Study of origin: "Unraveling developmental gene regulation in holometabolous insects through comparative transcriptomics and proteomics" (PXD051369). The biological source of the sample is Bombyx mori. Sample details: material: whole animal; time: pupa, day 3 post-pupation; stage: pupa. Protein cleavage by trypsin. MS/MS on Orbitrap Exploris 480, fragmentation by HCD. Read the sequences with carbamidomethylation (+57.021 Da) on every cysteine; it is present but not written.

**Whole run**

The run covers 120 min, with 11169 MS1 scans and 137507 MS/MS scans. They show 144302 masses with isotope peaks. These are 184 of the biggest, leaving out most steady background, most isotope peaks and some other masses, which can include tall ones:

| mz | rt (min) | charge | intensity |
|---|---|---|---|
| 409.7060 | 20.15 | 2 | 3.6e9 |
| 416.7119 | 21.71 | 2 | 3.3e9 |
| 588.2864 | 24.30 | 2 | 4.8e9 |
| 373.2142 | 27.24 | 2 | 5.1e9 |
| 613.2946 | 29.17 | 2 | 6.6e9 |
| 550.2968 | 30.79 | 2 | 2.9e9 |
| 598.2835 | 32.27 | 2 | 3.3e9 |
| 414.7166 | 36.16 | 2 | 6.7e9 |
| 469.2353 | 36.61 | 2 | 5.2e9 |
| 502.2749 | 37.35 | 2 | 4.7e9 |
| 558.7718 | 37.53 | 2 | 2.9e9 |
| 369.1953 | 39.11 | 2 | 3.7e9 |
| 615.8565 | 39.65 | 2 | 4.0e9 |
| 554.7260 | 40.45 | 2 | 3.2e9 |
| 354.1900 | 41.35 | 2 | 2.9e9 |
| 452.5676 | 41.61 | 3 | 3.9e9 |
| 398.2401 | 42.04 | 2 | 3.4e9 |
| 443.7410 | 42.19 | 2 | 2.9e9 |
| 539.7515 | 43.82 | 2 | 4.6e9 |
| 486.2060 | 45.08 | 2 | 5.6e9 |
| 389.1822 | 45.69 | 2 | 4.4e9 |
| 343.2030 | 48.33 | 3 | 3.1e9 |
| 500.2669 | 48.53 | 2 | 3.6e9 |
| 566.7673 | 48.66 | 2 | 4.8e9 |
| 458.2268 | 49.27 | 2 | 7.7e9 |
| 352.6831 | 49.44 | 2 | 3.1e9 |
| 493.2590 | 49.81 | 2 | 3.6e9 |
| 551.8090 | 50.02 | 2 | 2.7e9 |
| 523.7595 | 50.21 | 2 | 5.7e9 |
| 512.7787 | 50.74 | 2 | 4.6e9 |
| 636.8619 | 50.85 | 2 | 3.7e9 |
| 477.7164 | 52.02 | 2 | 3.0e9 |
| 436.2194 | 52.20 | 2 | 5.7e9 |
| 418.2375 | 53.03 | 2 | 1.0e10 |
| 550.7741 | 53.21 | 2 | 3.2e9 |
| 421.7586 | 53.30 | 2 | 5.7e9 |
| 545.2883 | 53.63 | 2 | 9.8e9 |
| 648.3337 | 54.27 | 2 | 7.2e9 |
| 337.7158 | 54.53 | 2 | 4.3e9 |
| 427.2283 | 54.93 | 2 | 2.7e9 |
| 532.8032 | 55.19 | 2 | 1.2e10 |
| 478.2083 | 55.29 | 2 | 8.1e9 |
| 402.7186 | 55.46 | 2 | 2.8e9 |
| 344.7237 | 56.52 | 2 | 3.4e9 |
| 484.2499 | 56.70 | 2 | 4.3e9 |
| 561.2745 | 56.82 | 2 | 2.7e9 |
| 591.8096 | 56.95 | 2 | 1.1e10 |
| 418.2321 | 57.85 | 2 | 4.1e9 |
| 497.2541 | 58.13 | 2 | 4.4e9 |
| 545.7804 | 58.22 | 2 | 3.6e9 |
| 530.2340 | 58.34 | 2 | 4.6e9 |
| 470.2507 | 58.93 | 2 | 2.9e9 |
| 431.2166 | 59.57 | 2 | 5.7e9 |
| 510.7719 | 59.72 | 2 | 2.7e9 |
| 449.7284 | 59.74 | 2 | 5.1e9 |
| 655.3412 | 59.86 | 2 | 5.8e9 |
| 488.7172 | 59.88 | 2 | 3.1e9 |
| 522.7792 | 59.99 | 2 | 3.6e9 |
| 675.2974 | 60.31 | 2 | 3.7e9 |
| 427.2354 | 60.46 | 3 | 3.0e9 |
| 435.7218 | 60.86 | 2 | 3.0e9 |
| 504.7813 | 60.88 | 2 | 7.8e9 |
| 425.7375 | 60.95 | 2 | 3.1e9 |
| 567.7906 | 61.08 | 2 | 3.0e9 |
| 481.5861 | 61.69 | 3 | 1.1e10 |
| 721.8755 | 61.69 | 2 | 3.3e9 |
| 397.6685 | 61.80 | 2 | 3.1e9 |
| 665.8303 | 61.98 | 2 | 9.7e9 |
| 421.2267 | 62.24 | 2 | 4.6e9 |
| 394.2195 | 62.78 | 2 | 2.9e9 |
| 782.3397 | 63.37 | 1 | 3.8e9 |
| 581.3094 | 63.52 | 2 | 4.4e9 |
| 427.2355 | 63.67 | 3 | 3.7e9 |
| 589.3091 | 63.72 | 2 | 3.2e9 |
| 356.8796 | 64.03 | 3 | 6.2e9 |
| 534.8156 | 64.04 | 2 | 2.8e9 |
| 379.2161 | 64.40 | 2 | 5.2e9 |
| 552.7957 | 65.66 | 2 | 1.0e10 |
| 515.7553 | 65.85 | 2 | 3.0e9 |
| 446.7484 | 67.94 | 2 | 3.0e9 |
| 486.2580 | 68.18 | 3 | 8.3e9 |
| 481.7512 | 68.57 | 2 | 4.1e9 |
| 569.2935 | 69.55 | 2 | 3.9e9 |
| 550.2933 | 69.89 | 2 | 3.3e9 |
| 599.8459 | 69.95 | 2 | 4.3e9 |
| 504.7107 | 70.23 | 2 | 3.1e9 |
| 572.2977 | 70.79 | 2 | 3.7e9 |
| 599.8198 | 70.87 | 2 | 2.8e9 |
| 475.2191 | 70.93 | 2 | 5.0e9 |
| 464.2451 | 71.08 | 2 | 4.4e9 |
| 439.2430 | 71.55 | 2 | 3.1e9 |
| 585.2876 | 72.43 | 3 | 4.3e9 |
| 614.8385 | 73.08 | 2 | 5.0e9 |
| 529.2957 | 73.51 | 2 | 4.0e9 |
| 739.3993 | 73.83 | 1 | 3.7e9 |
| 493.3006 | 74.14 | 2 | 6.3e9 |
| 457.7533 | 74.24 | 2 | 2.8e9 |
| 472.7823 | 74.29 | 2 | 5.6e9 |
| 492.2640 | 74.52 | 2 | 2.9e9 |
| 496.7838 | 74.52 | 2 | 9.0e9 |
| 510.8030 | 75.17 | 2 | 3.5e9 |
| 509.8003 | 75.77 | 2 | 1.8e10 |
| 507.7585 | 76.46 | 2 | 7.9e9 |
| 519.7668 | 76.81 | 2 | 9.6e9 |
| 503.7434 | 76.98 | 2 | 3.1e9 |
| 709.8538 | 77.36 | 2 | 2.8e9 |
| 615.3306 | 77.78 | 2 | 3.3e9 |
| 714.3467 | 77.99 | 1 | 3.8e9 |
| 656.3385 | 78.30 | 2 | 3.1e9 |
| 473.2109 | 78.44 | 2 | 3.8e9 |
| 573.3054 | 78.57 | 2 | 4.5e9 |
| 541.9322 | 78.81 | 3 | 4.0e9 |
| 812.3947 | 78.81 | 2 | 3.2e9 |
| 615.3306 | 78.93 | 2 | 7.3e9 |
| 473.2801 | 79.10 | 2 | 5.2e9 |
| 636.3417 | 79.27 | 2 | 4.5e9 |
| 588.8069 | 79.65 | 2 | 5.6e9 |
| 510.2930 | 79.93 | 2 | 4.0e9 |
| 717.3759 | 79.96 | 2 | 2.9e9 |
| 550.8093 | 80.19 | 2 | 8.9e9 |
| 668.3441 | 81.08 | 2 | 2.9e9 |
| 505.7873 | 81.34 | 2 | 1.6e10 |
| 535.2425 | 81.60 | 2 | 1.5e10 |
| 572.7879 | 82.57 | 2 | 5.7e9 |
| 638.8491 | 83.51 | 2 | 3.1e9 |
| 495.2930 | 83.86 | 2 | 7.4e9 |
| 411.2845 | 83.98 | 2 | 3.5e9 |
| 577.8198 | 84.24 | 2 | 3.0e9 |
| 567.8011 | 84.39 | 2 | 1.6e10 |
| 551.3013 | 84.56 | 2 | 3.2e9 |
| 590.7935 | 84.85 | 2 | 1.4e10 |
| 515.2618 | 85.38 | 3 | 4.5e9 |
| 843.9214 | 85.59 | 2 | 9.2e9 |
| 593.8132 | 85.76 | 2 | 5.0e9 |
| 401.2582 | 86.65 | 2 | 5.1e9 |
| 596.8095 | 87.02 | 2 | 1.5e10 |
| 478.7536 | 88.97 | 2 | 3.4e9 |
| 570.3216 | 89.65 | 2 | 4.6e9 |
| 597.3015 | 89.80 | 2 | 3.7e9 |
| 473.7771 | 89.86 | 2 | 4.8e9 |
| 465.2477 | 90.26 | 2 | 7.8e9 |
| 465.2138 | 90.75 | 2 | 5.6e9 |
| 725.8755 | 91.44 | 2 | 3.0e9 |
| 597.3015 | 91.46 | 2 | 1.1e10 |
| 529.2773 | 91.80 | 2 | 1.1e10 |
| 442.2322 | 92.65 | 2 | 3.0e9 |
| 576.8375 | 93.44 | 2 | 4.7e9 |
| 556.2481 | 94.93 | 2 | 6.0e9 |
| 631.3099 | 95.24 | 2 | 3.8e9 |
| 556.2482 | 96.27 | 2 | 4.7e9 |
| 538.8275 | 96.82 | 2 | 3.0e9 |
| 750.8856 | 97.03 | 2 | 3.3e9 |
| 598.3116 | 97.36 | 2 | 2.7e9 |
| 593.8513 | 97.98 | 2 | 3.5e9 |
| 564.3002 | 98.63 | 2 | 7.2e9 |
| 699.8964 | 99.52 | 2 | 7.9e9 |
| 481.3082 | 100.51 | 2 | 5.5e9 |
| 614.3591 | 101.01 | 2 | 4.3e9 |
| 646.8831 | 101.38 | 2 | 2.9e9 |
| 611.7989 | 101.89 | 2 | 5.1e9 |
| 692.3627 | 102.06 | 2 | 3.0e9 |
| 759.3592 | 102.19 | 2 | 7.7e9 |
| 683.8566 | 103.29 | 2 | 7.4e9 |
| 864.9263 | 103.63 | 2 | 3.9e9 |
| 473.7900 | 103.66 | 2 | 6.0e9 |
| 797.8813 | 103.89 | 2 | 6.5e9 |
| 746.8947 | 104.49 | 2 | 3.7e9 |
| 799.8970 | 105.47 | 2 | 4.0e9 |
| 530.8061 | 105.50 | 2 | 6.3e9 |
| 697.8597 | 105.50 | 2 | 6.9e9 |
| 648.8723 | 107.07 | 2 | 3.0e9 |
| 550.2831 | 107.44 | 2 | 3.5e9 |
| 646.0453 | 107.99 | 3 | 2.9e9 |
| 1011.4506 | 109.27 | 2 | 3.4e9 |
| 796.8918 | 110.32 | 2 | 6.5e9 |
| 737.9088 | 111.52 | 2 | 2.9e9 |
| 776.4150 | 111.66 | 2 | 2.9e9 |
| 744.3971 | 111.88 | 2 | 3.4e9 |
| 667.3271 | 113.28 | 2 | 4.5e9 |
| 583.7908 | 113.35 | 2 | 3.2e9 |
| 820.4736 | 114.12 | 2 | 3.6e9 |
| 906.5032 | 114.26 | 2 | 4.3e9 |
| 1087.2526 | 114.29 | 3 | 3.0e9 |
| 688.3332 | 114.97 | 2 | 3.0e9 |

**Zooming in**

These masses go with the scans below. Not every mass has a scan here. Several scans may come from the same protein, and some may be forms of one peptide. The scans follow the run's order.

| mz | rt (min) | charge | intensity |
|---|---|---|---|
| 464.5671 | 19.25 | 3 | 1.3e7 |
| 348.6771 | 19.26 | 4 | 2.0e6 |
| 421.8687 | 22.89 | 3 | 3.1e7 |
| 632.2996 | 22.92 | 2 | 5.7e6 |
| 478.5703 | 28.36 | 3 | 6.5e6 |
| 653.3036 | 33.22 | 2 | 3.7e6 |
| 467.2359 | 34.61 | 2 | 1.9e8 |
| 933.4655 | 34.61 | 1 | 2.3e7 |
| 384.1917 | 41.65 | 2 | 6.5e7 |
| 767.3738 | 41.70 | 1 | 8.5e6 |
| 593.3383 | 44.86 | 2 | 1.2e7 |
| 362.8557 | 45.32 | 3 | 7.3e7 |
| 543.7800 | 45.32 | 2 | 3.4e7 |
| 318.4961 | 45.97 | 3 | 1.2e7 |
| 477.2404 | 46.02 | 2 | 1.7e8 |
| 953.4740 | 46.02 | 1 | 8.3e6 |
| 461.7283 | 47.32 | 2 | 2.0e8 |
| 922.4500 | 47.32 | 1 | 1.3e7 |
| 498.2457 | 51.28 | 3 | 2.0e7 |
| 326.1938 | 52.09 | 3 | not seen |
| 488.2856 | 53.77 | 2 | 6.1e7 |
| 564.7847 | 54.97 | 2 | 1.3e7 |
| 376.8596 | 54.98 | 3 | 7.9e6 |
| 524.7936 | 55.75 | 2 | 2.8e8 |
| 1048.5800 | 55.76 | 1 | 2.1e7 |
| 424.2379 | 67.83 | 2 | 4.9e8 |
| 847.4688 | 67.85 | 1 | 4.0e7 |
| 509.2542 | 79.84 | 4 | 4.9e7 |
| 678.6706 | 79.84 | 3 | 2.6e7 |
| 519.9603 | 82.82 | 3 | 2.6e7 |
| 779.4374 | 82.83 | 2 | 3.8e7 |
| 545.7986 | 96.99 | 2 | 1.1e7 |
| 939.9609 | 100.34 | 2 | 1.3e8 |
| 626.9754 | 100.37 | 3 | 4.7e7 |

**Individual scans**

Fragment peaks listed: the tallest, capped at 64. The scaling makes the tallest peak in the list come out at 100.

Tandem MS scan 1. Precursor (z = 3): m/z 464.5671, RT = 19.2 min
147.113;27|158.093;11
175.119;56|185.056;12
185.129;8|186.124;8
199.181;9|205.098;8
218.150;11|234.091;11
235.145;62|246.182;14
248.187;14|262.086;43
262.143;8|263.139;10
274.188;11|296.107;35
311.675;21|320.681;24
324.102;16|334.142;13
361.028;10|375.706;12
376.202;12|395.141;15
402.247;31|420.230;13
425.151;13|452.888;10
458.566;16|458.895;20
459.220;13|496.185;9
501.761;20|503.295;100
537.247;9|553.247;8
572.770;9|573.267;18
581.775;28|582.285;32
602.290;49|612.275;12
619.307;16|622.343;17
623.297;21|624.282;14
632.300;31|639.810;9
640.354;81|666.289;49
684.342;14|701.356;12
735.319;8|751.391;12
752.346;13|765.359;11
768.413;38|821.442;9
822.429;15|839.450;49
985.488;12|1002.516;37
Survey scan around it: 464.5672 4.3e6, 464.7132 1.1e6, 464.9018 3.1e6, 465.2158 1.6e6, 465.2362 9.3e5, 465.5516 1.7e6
Interpreted peaks:
175.119,y1
274.188,y2
402.247,y3
503.295,y4
640.354,y5
320.681,y5²⁺
768.413,y6
839.450,y7
420.230,y7²⁺
1002.516,y8
501.761,y8²⁺
581.775,y9²⁺
632.300,y10²⁺
553.247,b4
624.282,b5
752.346,b6
158.093,y1-NH3
622.343,y5-H2O
311.675,y5-H2O²⁺
751.391,y6-NH3
375.706,y6-H2O²⁺
821.442,y7-H2O
822.429,y7-NH3
985.488,y8-NH3
572.770,y9-H2O²⁺
573.267,y9-NH3²⁺
623.297,y10-H2O²⁺
735.319,b6-NH3
458.566,p-H2O³⁺
458.895,p-NH3³⁺
234.091,int(TC-CO)
262.086,int(TC)
296.107,int(CY-CO)
324.102,int(CY)
395.141,int(CYA)
425.151,int(TCY)
496.185,int(TCYA)
Best hit: KTCYAQHTQVR - 99%

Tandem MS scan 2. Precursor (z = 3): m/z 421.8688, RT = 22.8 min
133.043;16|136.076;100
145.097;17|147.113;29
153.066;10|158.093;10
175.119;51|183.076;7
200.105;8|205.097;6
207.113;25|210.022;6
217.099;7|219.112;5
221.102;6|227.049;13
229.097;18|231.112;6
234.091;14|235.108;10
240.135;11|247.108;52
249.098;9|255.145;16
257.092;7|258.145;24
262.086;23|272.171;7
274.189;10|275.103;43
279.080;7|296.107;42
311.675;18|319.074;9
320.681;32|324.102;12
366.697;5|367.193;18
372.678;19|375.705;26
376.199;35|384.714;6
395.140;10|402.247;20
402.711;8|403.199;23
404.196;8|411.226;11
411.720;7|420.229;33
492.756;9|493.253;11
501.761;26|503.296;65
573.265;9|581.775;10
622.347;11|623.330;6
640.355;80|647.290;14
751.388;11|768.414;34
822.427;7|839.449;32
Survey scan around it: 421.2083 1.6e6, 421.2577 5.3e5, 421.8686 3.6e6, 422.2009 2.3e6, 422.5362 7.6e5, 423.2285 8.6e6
Compared with scan 1, this peptide measures about 128.09 Da lighter. The peaks in common include that scan's y4, y5, y5²⁺, y6, y7, y7²⁺, y8²⁺ and y9²⁺.
Interpreted peaks:
175.119,y1
274.189,y2
402.247,y3
503.296,y4
640.355,y5
320.681,y5²⁺
768.414,y6
384.714,y6²⁺
839.449,y7
420.229,y7²⁺
501.761,y8²⁺
581.775,y9²⁺
262.086,b2
158.093,y1-NH3
622.347,y5-H2O
623.330,y5-NH3
311.675,y5-H2O²⁺
751.388,y6-NH3
375.705,y6-H2O²⁺
376.199,y6-NH3²⁺
822.427,y7-NH3
411.226,y7-H2O²⁺
411.720,y7-NH3²⁺
492.756,y8-H2O²⁺
493.253,y8-NH3²⁺
573.265,y9-NH3²⁺
234.091,a2
200.105,int(AQ)
207.113,int(YA-CO)
235.108,int(YA)
296.107,int(CY-CO)
324.102,int(CY)
395.140,int(CYA)
133.043,imm. C(cam)
136.076,imm. Y
Best hit: TCYAQHTQVR - 99%

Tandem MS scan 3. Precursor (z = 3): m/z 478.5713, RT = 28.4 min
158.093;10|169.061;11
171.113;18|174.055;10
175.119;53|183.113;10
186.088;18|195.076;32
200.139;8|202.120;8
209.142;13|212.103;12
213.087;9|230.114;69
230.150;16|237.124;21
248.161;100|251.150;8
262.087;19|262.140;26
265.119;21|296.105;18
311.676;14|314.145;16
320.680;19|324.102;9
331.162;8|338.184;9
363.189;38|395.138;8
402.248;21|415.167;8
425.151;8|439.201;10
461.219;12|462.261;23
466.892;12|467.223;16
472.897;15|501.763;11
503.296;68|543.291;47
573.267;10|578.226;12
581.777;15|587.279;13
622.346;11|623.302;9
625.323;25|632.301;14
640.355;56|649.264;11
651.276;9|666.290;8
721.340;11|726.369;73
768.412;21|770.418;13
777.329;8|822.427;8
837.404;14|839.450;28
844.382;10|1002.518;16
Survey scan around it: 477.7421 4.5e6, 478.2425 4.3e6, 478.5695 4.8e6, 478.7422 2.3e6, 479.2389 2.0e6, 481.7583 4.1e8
Compared with scan 1, this peptide measures about 42.01 Da heavier. The peaks in common include that scan's y5, y5²⁺, y6, y7, y8, y8²⁺, y9²⁺ and y10²⁺. Shifted by that mass: that scan's b5 to 666.290.
Interpreted peaks:
175.119,y1
402.248,y3
503.296,y4
640.355,y5
320.680,y5²⁺
768.412,y6
839.450,y7
1002.518,y8
501.763,y8²⁺
581.777,y9²⁺
632.301,y10²⁺
171.113,b1
666.290,b5
158.093,y1-NH3
622.346,y5-H2O
311.676,y5-H2O²⁺
822.427,y7-NH3
573.267,y9-NH3²⁺
623.302,y10-H2O²⁺
415.167,b3-NH3
578.226,b4-NH3
649.264,b5-NH3
777.329,b6-NH3
472.897,p-NH3³⁺
395.138,int(CYA)
425.151,int(TCY)
Best hit: (ac)-KTCYAQHTQVR - 90%

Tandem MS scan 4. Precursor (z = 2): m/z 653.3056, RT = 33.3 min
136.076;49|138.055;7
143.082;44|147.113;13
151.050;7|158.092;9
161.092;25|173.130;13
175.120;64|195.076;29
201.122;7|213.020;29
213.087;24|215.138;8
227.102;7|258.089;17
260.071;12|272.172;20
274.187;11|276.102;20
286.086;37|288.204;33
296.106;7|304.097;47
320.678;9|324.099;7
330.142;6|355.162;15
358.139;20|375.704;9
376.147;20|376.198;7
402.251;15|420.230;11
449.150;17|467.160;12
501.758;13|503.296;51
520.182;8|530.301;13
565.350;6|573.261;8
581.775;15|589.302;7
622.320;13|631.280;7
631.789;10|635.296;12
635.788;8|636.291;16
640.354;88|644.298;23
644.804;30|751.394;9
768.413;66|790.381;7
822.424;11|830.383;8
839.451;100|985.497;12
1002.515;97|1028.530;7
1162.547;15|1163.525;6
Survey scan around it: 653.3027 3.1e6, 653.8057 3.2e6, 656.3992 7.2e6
Compared with scan 2, the neutral mass is about 42.01 Da heavier. The peaks in common include that scan's y4, y5, y5²⁺, y6, y7, y7²⁺, y8²⁺ and y9²⁺. Moved by the same mass: that scan's b2 to 304.097.
Interpreted peaks:
175.120,y1
274.187,y2
402.251,y3
503.296,y4
640.354,y5
320.678,y5²⁺
768.413,y6
839.451,y7
420.230,y7²⁺
1002.515,y8
501.758,y8²⁺
1162.547,y9
581.775,y9²⁺
304.097,b2
467.160,b3
158.092,y1-NH3
751.394,y6-NH3
375.704,y6-H2O²⁺
376.198,y6-NH3²⁺
822.424,y7-NH3
985.497,y8-NH3
573.261,y9-NH3²⁺
286.086,b2-H2O
449.150,b3-H2O
520.182,b4-H2O
276.102,a2
644.298,p-H2O²⁺
296.106,int(CY-CO)
324.099,int(CY)
136.076,imm. Y
644.804,p-H2O²⁺ isotope
Best hit: (ac)-TCYAQHTQVR - 85%; or anything else - 15%

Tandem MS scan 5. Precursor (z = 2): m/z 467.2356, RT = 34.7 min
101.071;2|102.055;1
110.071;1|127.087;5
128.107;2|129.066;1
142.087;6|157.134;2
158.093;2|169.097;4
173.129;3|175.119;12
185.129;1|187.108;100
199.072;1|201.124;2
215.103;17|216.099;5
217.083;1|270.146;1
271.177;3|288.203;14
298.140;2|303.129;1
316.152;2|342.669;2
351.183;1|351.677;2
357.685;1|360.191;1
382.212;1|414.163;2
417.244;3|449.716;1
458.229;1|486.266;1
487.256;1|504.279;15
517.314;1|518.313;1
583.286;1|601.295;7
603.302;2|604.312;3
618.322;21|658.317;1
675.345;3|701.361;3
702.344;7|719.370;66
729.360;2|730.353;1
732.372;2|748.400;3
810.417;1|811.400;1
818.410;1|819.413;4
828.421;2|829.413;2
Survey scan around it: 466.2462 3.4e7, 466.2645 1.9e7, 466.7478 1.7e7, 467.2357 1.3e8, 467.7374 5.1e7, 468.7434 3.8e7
Interpreted peaks:
175.119,y1
288.203,y2
417.244,y3
504.279,y4
618.322,y5
719.370,y6
360.191,y6²⁺
215.103,b2
316.152,b3
158.093,y1-NH3
271.177,y2-NH3
486.266,y4-H2O
487.256,y4-NH3
601.295,y5-NH3
701.361,y6-H2O
702.344,y6-NH3
351.183,y6-H2O²⁺
351.677,y6-NH3²⁺
298.140,b3-H2O
187.108,a2
458.229,p-H2O²⁺
173.129,int(VT-CO)
199.072,int(SE-H2O)
201.124,int(VT)
216.099,int(TN)
217.083,int(SE)
303.129,int(TNS)
102.055,imm. E
Best hit: DVTNSELR - 99%

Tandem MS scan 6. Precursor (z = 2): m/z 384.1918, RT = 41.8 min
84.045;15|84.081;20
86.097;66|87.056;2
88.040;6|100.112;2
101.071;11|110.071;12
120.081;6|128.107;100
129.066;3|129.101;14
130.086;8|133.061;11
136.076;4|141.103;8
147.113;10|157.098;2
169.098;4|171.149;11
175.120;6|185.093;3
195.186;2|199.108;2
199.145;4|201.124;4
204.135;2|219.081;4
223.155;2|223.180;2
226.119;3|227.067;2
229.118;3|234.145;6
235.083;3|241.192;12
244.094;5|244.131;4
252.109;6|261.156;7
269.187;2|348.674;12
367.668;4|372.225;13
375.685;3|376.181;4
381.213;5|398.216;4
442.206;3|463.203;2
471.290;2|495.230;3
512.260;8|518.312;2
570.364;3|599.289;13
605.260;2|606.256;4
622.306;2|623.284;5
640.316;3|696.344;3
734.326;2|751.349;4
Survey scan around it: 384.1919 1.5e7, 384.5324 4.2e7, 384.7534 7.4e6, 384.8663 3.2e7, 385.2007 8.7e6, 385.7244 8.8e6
Interpreted peaks:
147.113,y1
234.145,y2
381.213,y3
512.260,y4
599.289,y5
696.344,y6
348.674,y6²⁺
169.098,b2
129.101,y1-H2O
130.086,y1-NH3
495.230,y4-NH3
141.103,a2
375.685,p-NH3²⁺
84.081,imm. K-NH3
120.081,imm. F
Best hit: APSMFSK - 99%

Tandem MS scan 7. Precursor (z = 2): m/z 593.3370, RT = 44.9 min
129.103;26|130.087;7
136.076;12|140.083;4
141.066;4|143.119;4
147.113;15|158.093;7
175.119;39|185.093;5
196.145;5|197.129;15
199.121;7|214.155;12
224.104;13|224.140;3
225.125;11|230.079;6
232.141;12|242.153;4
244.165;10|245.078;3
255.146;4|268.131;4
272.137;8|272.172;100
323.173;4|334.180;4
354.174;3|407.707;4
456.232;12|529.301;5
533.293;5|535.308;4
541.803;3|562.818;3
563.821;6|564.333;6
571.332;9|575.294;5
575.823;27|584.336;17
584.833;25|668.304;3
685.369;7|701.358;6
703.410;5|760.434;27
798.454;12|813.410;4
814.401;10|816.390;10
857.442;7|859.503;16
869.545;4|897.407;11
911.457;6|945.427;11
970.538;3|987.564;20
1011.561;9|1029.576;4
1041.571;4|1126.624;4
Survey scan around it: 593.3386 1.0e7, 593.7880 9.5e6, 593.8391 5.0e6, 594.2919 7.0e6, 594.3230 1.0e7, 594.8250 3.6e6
Interpreted peaks:
175.119,y1
703.410,y6
760.434,y7
859.503,y8
987.564,y9
199.121,b1
685.369,b6
798.454,b7
1011.561,b9
158.093,y1-NH3
272.137,y2-NH3
970.538,y9-NH3
334.180,b6-H2O²⁺
584.336,p-H2O²⁺
584.833,p-NH3²⁺
Best hit: (ac)-RQVGTTLVNR - 85%; or anything else - 15%

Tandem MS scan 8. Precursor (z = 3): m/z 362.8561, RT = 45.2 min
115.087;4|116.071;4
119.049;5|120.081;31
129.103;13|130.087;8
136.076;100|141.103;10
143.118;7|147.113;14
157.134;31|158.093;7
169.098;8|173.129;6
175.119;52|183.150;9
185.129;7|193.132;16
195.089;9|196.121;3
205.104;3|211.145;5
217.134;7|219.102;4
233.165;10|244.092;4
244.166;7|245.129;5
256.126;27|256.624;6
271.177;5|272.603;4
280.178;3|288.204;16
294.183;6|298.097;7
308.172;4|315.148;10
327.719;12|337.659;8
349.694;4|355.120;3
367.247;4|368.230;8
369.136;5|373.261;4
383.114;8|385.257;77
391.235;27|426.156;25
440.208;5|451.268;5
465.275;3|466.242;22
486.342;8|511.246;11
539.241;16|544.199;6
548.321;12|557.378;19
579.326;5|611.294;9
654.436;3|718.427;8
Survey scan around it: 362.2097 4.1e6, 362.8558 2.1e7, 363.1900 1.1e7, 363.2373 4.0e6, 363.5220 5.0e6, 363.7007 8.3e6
Interpreted peaks:
175.119,y1
288.204,y2
385.257,y3
193.132,y3²⁺
548.321,y4
718.427,y6
369.136,b3
426.156,b4
539.241,b5
158.093,y1-NH3
271.177,y2-NH3
367.247,y3-H2O
368.230,y3-NH3
511.246,a5
183.150,int(PL-CO)
195.089,int(HG)
211.145,int(PL)
298.097,int(CH)
308.172,int(HGI)
355.120,int(CHG)
136.076,imm. Y
Best hit: ACHGIYPLR - 99%

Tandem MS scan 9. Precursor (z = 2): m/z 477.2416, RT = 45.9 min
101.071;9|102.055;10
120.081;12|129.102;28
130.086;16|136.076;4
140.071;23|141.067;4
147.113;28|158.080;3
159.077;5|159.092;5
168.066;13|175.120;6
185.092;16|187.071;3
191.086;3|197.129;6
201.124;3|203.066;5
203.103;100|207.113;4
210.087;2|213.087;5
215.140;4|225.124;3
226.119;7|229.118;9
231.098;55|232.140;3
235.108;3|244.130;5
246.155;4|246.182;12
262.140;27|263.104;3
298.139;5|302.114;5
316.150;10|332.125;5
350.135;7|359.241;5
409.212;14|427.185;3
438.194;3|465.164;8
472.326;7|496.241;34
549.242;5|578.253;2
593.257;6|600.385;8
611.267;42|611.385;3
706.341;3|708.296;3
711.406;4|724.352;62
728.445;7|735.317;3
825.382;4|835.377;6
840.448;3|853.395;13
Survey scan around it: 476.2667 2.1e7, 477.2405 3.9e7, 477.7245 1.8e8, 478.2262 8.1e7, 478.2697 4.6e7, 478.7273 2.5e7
Interpreted peaks:
147.113,y1
246.182,y2
825.382,y6
244.130,b2
708.296,b5
129.102,y1-H2O
130.086,y1-NH3
226.119,b2-H2O
136.076,imm. Y
159.092,imm. W
Best hit: KDWYDVK - 90%
Probable co-eluting peptide: TEIDSFDK, 2+, precursor 477.72. Ions: b2 231.098, y2 262.140, y3 409.212, y4 496.241, y5 611.267, y6 724.352, y7 853.395

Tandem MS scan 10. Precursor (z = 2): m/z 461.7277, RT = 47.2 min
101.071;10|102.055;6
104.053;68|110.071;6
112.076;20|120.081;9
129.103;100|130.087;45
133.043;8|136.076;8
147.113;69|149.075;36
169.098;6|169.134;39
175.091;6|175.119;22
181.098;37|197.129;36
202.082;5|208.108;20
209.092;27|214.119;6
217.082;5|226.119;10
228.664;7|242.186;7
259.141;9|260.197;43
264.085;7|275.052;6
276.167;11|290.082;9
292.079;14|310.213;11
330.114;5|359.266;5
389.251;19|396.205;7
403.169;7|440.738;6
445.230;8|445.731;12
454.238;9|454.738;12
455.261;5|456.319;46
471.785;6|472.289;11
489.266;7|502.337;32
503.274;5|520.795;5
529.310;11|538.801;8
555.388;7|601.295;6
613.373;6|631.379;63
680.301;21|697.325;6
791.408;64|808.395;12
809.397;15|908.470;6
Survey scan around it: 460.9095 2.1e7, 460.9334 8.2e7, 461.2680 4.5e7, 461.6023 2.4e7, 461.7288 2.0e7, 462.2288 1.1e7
Interpreted peaks:
175.119,y1
276.167,y2
389.251,y3
502.337,y4
631.379,y5
791.408,y6
396.205,y6²⁺
292.079,b2
259.141,y2-NH3
613.373,y5-H2O
264.085,a2
102.055,imm. E
104.053,imm. M
133.043,imm. C(cam)
Best hit: MCEIITR - 99%

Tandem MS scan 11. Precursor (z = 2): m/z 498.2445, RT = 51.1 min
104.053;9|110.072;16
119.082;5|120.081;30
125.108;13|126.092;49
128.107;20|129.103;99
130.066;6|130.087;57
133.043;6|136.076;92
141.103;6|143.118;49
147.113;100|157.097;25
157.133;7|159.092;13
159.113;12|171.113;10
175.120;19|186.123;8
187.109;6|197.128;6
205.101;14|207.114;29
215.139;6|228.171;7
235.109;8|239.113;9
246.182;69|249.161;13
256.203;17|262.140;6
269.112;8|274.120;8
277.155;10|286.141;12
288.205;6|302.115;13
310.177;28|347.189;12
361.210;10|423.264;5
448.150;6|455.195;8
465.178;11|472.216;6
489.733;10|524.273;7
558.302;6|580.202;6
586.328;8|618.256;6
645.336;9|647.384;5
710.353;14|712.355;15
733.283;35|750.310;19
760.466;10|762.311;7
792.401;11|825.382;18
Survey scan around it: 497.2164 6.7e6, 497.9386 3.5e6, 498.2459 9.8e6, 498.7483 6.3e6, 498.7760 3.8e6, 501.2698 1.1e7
Against scan 9, this peptide measures about 42.01 Da heavier. The peaks in common include that scan's y1, y2 and y6. Moved by the same mass: that scan's b2 to 286.141, b5 to 750.310.
Interpreted peaks:
147.113,y1
246.182,y2
361.210,y3
524.273,y4
710.353,y5
825.382,y6
171.113,b1
286.141,b2
472.216,b3
750.310,b5
129.103,y1-H2O
130.087,y1-NH3
228.171,y2-H2O
269.112,b2-NH3
455.195,b3-NH3
618.256,b4-NH3
733.283,b5-NH3
143.118,a1
489.733,p-NH3²⁺
274.120,int(DW-CO)
302.115,int(DW)
465.178,int(DWY)
580.202,int(DWYD)
136.076,imm. Y
159.092,imm. W
Best hit: (ac)-KDWYDVK - 90%

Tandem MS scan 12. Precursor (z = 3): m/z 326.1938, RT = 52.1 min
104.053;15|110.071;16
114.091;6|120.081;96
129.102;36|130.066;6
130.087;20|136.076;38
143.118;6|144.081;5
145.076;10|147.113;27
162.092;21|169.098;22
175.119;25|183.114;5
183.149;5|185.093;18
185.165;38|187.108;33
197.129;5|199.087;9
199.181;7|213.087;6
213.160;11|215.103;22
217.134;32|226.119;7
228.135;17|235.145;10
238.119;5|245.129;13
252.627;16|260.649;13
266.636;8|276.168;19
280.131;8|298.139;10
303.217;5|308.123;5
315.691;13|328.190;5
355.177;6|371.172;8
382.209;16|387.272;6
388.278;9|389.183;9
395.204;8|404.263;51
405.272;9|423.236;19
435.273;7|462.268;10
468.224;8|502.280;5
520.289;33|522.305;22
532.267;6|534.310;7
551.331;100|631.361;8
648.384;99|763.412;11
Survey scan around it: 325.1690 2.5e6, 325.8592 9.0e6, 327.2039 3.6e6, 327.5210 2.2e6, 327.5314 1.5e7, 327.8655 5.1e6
Interpreted peaks:
147.113,y1
303.217,y2
404.263,y3
551.331,y4
276.168,y4²⁺
648.384,y5
763.412,y6
382.209,y6²⁺
213.160,b2
328.190,b3
129.102,y1-H2O
130.087,y1-NH3
534.310,y4-NH3
631.361,y5-NH3
315.691,y5-H2O²⁺
185.165,a2
185.093,int(DP-CO)
187.108,int(VD-CO)
213.087,int(DP)
215.103,int(VD)
217.134,int(PF-CO)
245.129,int(PF)
502.280,int(PFTR)
120.081,imm. F
Best hit: IVDPFTRK at M+1 - 99%

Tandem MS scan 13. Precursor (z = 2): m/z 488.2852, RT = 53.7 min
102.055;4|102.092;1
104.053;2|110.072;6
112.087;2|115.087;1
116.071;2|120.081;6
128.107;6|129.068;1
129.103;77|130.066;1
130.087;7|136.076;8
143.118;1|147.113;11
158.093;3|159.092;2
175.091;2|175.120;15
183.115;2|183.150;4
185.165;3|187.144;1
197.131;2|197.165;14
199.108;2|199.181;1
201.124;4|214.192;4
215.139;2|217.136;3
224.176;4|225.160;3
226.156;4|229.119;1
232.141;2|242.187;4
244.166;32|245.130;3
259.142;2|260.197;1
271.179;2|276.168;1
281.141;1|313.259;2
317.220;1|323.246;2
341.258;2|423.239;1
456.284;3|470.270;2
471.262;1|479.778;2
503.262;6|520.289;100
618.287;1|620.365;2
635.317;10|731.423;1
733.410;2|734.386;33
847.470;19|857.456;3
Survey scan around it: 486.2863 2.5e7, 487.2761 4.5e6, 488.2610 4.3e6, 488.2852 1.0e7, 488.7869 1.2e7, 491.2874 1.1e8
Interpreted peaks:
175.120,y1
276.168,y2
423.239,y3
520.289,y4
635.317,y5
734.386,y6
847.470,y7
242.187,b2
341.258,b3
456.284,b4
158.093,y1-NH3
259.142,y2-NH3
503.262,y4-NH3
618.287,y5-NH3
224.176,b2-H2O
225.160,b2-NH3
323.246,b3-H2O
214.192,a2
313.259,a3
217.136,int(PF-CO)
245.130,int(PF)
112.087,imm. R-NH3
120.081,imm. F
Best hit: KIVDPFTR - 99%

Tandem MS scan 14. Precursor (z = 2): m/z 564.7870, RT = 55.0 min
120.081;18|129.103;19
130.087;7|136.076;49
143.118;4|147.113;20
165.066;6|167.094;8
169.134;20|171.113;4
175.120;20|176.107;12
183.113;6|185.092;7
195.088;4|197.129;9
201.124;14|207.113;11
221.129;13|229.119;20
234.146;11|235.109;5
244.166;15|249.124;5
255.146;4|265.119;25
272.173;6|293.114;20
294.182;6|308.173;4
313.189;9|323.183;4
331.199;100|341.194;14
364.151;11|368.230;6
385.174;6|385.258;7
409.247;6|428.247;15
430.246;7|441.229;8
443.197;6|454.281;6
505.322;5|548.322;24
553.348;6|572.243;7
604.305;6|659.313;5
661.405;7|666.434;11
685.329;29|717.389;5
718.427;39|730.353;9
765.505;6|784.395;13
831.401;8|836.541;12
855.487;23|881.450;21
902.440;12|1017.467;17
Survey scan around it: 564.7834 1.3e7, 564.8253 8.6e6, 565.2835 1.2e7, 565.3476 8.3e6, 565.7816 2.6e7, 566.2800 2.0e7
Against scan 8, this peptide measures about 42.01 Da heavier. Shared peaks include that scan's y1, y3, y4 and y6.
Interpreted peaks:
175.120,y1
385.258,y3
548.322,y4
661.405,y5
718.427,y6
855.487,y7
428.247,y7²⁺
368.230,y3-NH3
308.173,int(HGI)
136.076,imm. Y
Best hit: (ac)-ACHGIYPLR - 85%; or anything else - 15%

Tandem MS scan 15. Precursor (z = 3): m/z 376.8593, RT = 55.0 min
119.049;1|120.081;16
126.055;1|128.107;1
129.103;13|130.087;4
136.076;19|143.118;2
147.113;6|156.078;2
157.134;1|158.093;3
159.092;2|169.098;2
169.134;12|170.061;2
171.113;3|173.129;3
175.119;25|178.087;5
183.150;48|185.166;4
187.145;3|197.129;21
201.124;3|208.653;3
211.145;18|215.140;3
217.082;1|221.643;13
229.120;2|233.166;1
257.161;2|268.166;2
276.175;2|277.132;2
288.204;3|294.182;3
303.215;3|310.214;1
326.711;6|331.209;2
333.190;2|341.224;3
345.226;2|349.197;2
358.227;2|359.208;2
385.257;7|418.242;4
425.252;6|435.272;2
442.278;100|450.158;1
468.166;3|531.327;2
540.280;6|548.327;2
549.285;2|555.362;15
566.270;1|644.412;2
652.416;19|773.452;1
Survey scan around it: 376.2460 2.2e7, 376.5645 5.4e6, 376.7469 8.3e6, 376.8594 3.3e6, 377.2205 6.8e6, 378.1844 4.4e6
Interpreted peaks:
175.119,y1
288.204,y2
385.257,y3
331.209,y5²⁺
468.166,b4
158.093,y1-NH3
450.158,b4-H2O
136.076,imm. Y
Best hit: (ac)-ACHGIYPLR - 40%; or anything else - 60%

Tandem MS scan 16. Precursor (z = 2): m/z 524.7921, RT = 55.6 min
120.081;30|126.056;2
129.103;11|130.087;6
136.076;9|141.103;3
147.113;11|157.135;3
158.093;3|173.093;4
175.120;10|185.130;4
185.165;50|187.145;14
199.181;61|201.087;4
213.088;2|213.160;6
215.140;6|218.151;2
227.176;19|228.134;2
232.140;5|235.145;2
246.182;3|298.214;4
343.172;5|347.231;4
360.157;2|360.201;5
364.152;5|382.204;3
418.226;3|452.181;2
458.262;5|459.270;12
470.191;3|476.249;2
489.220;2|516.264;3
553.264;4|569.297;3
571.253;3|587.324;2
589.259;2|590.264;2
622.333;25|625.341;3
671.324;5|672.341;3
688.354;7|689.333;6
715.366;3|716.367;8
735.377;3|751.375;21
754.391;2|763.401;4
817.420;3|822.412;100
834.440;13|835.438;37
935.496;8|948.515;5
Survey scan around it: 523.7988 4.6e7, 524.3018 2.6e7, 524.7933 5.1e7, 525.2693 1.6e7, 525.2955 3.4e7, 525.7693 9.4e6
Interpreted peaks:
175.120,y1
232.140,y2
360.201,y3
459.270,y4
622.333,y5
751.375,y6
822.412,y7
935.496,y8
227.176,b2
298.214,b3
158.093,y1-NH3
343.172,y3-NH3
199.181,a2
157.135,int(IA-CO)
173.093,int(AE-CO)
185.130,int(IA)
201.087,int(AE)
228.134,int(VQ)
364.152,int(AEY)
136.076,imm. Y
Best hit: LIAEYVQGR - 99%

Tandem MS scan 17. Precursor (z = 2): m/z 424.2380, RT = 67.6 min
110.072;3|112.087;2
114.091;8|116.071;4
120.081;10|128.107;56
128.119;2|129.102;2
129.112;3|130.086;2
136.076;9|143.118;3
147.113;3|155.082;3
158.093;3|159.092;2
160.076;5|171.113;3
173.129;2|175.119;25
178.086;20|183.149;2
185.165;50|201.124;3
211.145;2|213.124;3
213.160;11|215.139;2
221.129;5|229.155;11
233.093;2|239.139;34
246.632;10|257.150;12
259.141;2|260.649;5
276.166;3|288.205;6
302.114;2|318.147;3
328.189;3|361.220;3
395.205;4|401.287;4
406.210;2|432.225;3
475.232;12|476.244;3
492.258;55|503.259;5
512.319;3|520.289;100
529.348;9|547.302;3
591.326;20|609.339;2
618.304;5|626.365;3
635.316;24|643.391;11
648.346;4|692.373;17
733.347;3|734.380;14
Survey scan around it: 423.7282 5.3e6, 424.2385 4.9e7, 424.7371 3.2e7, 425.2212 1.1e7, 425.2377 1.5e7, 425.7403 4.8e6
Against scan 13, the neutral mass is about 128.09 Da lighter. The peaks in common include that scan's y1, y2, y4, y5 and y6. Shifted by that mass: scan 13's b3 to 213.160 (b2 here), b4 to 328.189 (b3 here).
Interpreted peaks:
175.119,y1
276.166,y2
520.289,y4
260.649,y4²⁺
635.316,y5
734.380,y6
213.160,b2
328.189,b3
158.093,y1-NH3
259.141,y2-NH3
406.210,y3-NH3
503.259,y4-NH3
185.165,a2
112.087,imm. R-NH3
120.081,imm. F
129.112,imm. R
Best hit: IVDPFTR - 95%

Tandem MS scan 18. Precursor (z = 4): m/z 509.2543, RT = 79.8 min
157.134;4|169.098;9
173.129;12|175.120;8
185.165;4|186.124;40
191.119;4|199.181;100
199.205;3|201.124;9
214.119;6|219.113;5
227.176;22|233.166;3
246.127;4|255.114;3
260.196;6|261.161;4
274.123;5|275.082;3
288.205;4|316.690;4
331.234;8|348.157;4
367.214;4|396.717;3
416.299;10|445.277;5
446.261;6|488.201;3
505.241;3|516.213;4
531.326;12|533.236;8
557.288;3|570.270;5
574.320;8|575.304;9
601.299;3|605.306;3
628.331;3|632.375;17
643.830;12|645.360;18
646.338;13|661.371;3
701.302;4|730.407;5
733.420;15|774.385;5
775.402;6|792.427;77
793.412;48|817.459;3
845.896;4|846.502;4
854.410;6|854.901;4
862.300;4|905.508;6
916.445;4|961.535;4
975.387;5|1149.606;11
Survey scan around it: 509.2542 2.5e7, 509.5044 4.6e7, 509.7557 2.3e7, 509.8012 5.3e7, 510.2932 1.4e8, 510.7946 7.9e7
Interpreted peaks:
175.120,y1
288.205,y2
416.299,y3
531.326,y4
632.375,y5
316.690,y5²⁺
733.420,y6
367.214,y6²⁺
846.502,y7
961.535,y8
1149.606,y10
575.304,y10²⁺
643.830,y11²⁺
774.385,y13²⁺
854.410,y14²⁺
214.119,b2
845.896,y14-NH3²⁺
186.124,a2
Best hit: NVLCNFHGMDLTTDKLR - 99%
Probable co-eluting peptide: LIFAENAIK, 2+, precursor 509.80. Ions: b2 227.176, y2 260.196, y3 331.234, y4 445.277, y5 574.320, y6 645.360, y7 792.427, y8 905.508

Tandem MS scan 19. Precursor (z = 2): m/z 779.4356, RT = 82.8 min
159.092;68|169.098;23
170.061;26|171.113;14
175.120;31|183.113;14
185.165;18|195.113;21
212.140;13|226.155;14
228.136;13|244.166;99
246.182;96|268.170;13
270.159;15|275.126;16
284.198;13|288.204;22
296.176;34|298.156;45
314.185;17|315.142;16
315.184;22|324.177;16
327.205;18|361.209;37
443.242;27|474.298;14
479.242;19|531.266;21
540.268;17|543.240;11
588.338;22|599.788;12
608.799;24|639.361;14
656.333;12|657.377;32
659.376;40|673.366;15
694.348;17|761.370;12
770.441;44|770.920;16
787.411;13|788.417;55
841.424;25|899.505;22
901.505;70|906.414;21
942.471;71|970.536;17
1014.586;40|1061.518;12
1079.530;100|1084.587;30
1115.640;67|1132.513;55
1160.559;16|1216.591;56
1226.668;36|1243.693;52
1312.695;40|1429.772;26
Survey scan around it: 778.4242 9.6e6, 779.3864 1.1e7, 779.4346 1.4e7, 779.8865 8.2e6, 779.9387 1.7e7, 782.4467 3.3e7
Interpreted peaks:
246.182,y2
361.209,y3
474.298,y4
588.338,y5
659.376,y6
788.417,y7
901.505,y8
1014.586,y9
1115.640,y10
1243.693,y11
1429.772,y12
315.184,b2
443.242,b3
657.377,b5
899.505,b7
970.536,b8
1084.587,b9
1312.695,b11
1226.668,y11-NH3
298.156,b2-NH3
639.361,b5-H2O
770.920,p-NH3²⁺
228.136,int(NI)
159.092,imm. W
Best hit: KWQTLIEANIDVK - 99%

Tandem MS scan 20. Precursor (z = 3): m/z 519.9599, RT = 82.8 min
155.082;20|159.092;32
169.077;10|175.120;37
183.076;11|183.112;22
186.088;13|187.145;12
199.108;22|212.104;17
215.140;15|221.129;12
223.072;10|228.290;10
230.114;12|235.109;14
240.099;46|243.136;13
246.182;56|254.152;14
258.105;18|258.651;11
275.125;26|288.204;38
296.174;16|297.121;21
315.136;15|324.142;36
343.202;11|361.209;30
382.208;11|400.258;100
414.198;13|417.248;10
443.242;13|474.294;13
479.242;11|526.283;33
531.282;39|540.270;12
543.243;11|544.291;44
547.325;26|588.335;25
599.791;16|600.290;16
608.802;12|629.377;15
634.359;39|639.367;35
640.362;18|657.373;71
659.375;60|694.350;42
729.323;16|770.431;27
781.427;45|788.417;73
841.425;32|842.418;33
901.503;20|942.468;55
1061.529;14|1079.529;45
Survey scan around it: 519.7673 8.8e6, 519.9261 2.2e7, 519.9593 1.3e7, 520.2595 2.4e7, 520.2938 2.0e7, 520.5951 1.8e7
Same neutral mass as scan 19, at another charge and at about the same time. Recurring here: that scan's b5, y2, y3, y4, y5, y6, y7 and y8.
Interpreted peaks:
246.182,y2
361.209,y3
474.294,y4
588.335,y5
659.375,y6
788.417,y7
901.503,y8
443.242,b3
544.291,b4
657.373,b5
343.202,y3-H2O
526.283,b4-H2O
639.367,b5-H2O
629.377,a5
414.198,int(ANID)
159.092,imm. W
Best hit: KWQTLIEANIDVK - 99%
Probable co-eluting peptide: EQFSFPGVK, 2+, precursor 519.77. Ions: y4 400.258, y5 547.325, y6 634.359, y7 781.427

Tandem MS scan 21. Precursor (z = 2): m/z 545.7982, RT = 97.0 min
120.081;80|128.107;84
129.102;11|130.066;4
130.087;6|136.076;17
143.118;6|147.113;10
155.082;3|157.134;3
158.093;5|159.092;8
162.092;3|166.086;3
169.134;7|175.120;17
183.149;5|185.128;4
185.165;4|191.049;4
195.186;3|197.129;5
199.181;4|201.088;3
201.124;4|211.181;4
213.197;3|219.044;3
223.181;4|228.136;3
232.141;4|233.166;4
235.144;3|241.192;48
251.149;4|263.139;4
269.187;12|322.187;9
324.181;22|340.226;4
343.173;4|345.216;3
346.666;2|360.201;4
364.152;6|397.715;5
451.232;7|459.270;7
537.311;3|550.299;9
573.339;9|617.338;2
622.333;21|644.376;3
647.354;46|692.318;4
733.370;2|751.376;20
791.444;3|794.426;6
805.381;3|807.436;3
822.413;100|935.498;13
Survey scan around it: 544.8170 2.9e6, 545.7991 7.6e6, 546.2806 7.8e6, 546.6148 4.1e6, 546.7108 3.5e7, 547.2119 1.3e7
Relative to scan 16, the neutral mass is about 42.01 Da heavier. The peaks in common include that scan's y1, y2, y3, y4, y5, y6, y7 and y8. Shifted by that mass: that scan's b2 to 269.187, b3 to 340.226.
Interpreted peaks:
175.120,y1
232.141,y2
360.201,y3
459.270,y4
622.333,y5
751.376,y6
822.413,y7
935.498,y8
269.187,b2
340.226,b3
158.093,y1-NH3
343.173,y3-NH3
733.370,y6-H2O
805.381,y7-NH3
128.107,a1
241.192,a2
157.134,int(IA-CO)
185.128,int(IA)
201.088,int(AE)
228.136,int(VQ)
235.144,int(YV-CO)
263.139,int(YV)
364.152,int(AEY)
136.076,imm. Y
Best hit: (ac)-LIAEYVQGR - 85%; or anything else - 15%

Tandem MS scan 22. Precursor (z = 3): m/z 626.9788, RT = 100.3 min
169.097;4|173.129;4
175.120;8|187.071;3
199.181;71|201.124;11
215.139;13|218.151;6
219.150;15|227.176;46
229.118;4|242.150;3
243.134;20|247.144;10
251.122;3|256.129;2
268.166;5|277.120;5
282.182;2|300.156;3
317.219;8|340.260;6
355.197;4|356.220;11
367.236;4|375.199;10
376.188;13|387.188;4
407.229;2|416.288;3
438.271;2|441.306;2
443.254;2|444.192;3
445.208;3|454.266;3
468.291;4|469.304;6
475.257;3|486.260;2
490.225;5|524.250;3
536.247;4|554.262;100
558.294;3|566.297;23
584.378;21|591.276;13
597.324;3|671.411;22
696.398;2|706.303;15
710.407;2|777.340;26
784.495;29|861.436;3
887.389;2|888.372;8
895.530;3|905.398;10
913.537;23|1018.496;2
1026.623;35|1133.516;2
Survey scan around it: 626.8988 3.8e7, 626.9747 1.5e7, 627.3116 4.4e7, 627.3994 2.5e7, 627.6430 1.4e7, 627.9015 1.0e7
Interpreted peaks:
175.120,y1
375.199,y3
490.225,y4
591.276,y5
706.303,y6
777.340,y7
905.398,y8
1133.516,y10
247.144,b2
376.188,b3
475.257,b4
861.436,b8
887.389,y8-H2O
888.372,y8-NH3
219.150,a2
300.156,int(LAD)
387.188,int(SLAD)
Best hit: VFEVSLADLQADTDAER - 90%
Probable co-eluting peptide: LILELSPAVVAK, 2+, precursor 626.90. Ions: y2 218.151, b2 227.176, y3 317.219, b3 340.260, y4 416.288, b4 469.304, y6 584.378, y7 671.411, y8 784.495, y9 913.537, y10 1026.623

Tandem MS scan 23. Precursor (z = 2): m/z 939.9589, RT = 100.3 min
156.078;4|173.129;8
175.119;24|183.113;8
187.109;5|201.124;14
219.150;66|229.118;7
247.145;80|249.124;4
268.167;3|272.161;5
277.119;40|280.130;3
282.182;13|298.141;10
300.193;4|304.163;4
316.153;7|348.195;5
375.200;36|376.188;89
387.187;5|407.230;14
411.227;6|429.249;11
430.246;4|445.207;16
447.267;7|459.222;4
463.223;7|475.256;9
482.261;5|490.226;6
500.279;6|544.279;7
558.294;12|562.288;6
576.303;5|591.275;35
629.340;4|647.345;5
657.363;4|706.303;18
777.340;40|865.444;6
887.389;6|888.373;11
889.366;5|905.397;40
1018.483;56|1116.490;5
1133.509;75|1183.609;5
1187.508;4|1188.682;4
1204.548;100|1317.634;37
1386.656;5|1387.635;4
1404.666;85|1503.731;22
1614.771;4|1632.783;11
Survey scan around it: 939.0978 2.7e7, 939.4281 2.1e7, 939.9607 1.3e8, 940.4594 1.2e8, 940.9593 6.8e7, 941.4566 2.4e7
Same neutral mass as scan 22, in a different charge state and at about the same time. Recurring here: that scan's y1, y3, y4, y5, y6, y7, y8 and y10.
Interpreted peaks:
175.119,y1
304.163,y2
375.200,y3
490.226,y4
591.275,y5
706.303,y6
777.340,y7
905.397,y8
1018.483,y9
1133.509,y10
1204.548,y11
1317.634,y12
1404.666,y13
1503.731,y14
1632.783,y15
247.145,b2
376.188,b3
475.256,b4
562.288,b5
887.389,y8-H2O
888.373,y8-NH3
1116.490,y10-NH3
1386.656,y13-H2O
1387.635,y13-NH3
1614.771,y15-H2O
544.279,b5-H2O
657.363,b6-H2O
219.150,a2
348.195,a3
173.129,int(SL-CO)
183.113,int(SL-H2O)
187.109,int(VS)
201.124,int(SL)
229.118,int(EV)
249.124,int(FE-CO)
272.161,int(SLA)
277.119,int(FE)
282.182,int(VSL-H2O)
298.141,int(EVS-H2O)
300.193,int(VSL)
316.153,int(EVS)
387.187,int(SLAD)
463.223,int(FEVS)
Best hit: VFEVSLADLQADTDAER - 99%

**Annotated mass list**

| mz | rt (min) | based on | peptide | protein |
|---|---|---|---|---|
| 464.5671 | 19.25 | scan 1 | KTCYAQHTQVR | Small ribosomal subunit protein eS1 (Q64FN2) |
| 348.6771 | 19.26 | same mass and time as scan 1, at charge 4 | KTCYAQHTQVR | Small ribosomal subunit protein eS1 (Q64FN2) |
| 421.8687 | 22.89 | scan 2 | TCYAQHTQVR | Small ribosomal subunit protein eS1 (Q64FN2) |
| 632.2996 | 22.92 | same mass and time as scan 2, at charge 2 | TCYAQHTQVR | Small ribosomal subunit protein eS1 (Q64FN2) |
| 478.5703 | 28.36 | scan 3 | (ac)-KTCYAQHTQVR | Small ribosomal subunit protein eS1 (Q64FN2) |
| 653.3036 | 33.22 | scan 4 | (ac)-TCYAQHTQVR | Small ribosomal subunit protein eS1 (Q64FN2) |
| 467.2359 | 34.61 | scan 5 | DVTNSELR | Small ribosomal subunit protein eS1 (Q64FN2) |
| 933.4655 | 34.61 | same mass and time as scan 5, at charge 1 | DVTNSELR | Small ribosomal subunit protein eS1 (Q64FN2) |
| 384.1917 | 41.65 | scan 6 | APSMFSK | Small ribosomal subunit protein eS1 (Q64FN2) |
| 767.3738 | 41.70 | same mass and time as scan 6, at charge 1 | APSMFSK | Small ribosomal subunit protein eS1 (Q64FN2) |
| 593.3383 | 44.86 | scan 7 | (ac)-RQVGTTLVNR | Small ribosomal subunit protein eS1 (Q64FN2) |
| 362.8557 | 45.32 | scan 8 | ACHGIYPLR | Small ribosomal subunit protein eS1 (Q64FN2) |
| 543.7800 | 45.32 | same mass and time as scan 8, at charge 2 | ACHGIYPLR | Small ribosomal subunit protein eS1 (Q64FN2) |
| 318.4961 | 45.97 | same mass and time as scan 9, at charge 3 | KDWYDVK | Small ribosomal subunit protein eS1 (Q64FN2) |
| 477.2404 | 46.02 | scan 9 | KDWYDVK | Small ribosomal subunit protein eS1 (Q64FN2) |
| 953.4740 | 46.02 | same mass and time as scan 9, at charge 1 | KDWYDVK | Small ribosomal subunit protein eS1 (Q64FN2) |
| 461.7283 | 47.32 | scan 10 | MCEIITR | Small ribosomal subunit protein eS1 (Q64FN2) |
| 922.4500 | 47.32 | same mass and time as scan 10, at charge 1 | MCEIITR | Small ribosomal subunit protein eS1 (Q64FN2) |
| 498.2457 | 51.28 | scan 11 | (ac)-KDWYDVK | Small ribosomal subunit protein eS1 (Q64FN2) |
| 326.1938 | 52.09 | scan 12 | IVDPFTRK at M+1 | Small ribosomal subunit protein eS1 (Q64FN2) |
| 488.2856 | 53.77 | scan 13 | KIVDPFTR | Small ribosomal subunit protein eS1 (Q64FN2) |
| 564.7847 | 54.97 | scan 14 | (ac)-ACHGIYPLR | Small ribosomal subunit protein eS1 (Q64FN2) |
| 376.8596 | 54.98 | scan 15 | (ac)-ACHGIYPLR (only a guess) | Small ribosomal subunit protein eS1 (Q64FN2), if the peptide is right |
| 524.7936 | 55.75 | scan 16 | LIAEYVQGR | Small ribosomal subunit protein eS1 (Q64FN2) |
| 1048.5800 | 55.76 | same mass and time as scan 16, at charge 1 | LIAEYVQGR | Small ribosomal subunit protein eS1 (Q64FN2) |
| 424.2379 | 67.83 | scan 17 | IVDPFTR | Small ribosomal subunit protein eS1 (Q64FN2) |
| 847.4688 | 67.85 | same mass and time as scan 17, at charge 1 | IVDPFTR | Small ribosomal subunit protein eS1 (Q64FN2) |
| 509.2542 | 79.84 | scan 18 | NVLCNFHGMDLTTDKLR | Small ribosomal subunit protein eS1 (Q64FN2) |
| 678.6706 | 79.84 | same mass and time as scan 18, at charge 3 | NVLCNFHGMDLTTDKLR | Small ribosomal subunit protein eS1 (Q64FN2) |
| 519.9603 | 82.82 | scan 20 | KWQTLIEANIDVK | Small ribosomal subunit protein eS1 (Q64FN2) |
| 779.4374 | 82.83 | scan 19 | KWQTLIEANIDVK | Small ribosomal subunit protein eS1 (Q64FN2) |
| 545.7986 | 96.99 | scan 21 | (ac)-LIAEYVQGR | Small ribosomal subunit protein eS1 (Q64FN2) |
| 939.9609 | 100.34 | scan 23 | VFEVSLADLQADTDAER | Small ribosomal subunit protein eS1 (Q64FN2) |
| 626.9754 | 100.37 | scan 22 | VFEVSLADLQADTDAER | Small ribosomal subunit protein eS1 (Q64FN2) |

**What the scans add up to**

- Scans 1, 2, 3, 4, 5, 6, 7, 8, 9, 10, 11, 12, 13, 14, 16, 17, 18, 19, 20, 21, 22 and 23: 15 peptides of Small ribosomal subunit protein eS1 (Q64FN2). These scans cover residues 20-51, 66-82, 89-114, 119-131, 155-165, 171-185 and 203-211 of its 263 residues. Scan 15 may belong here too.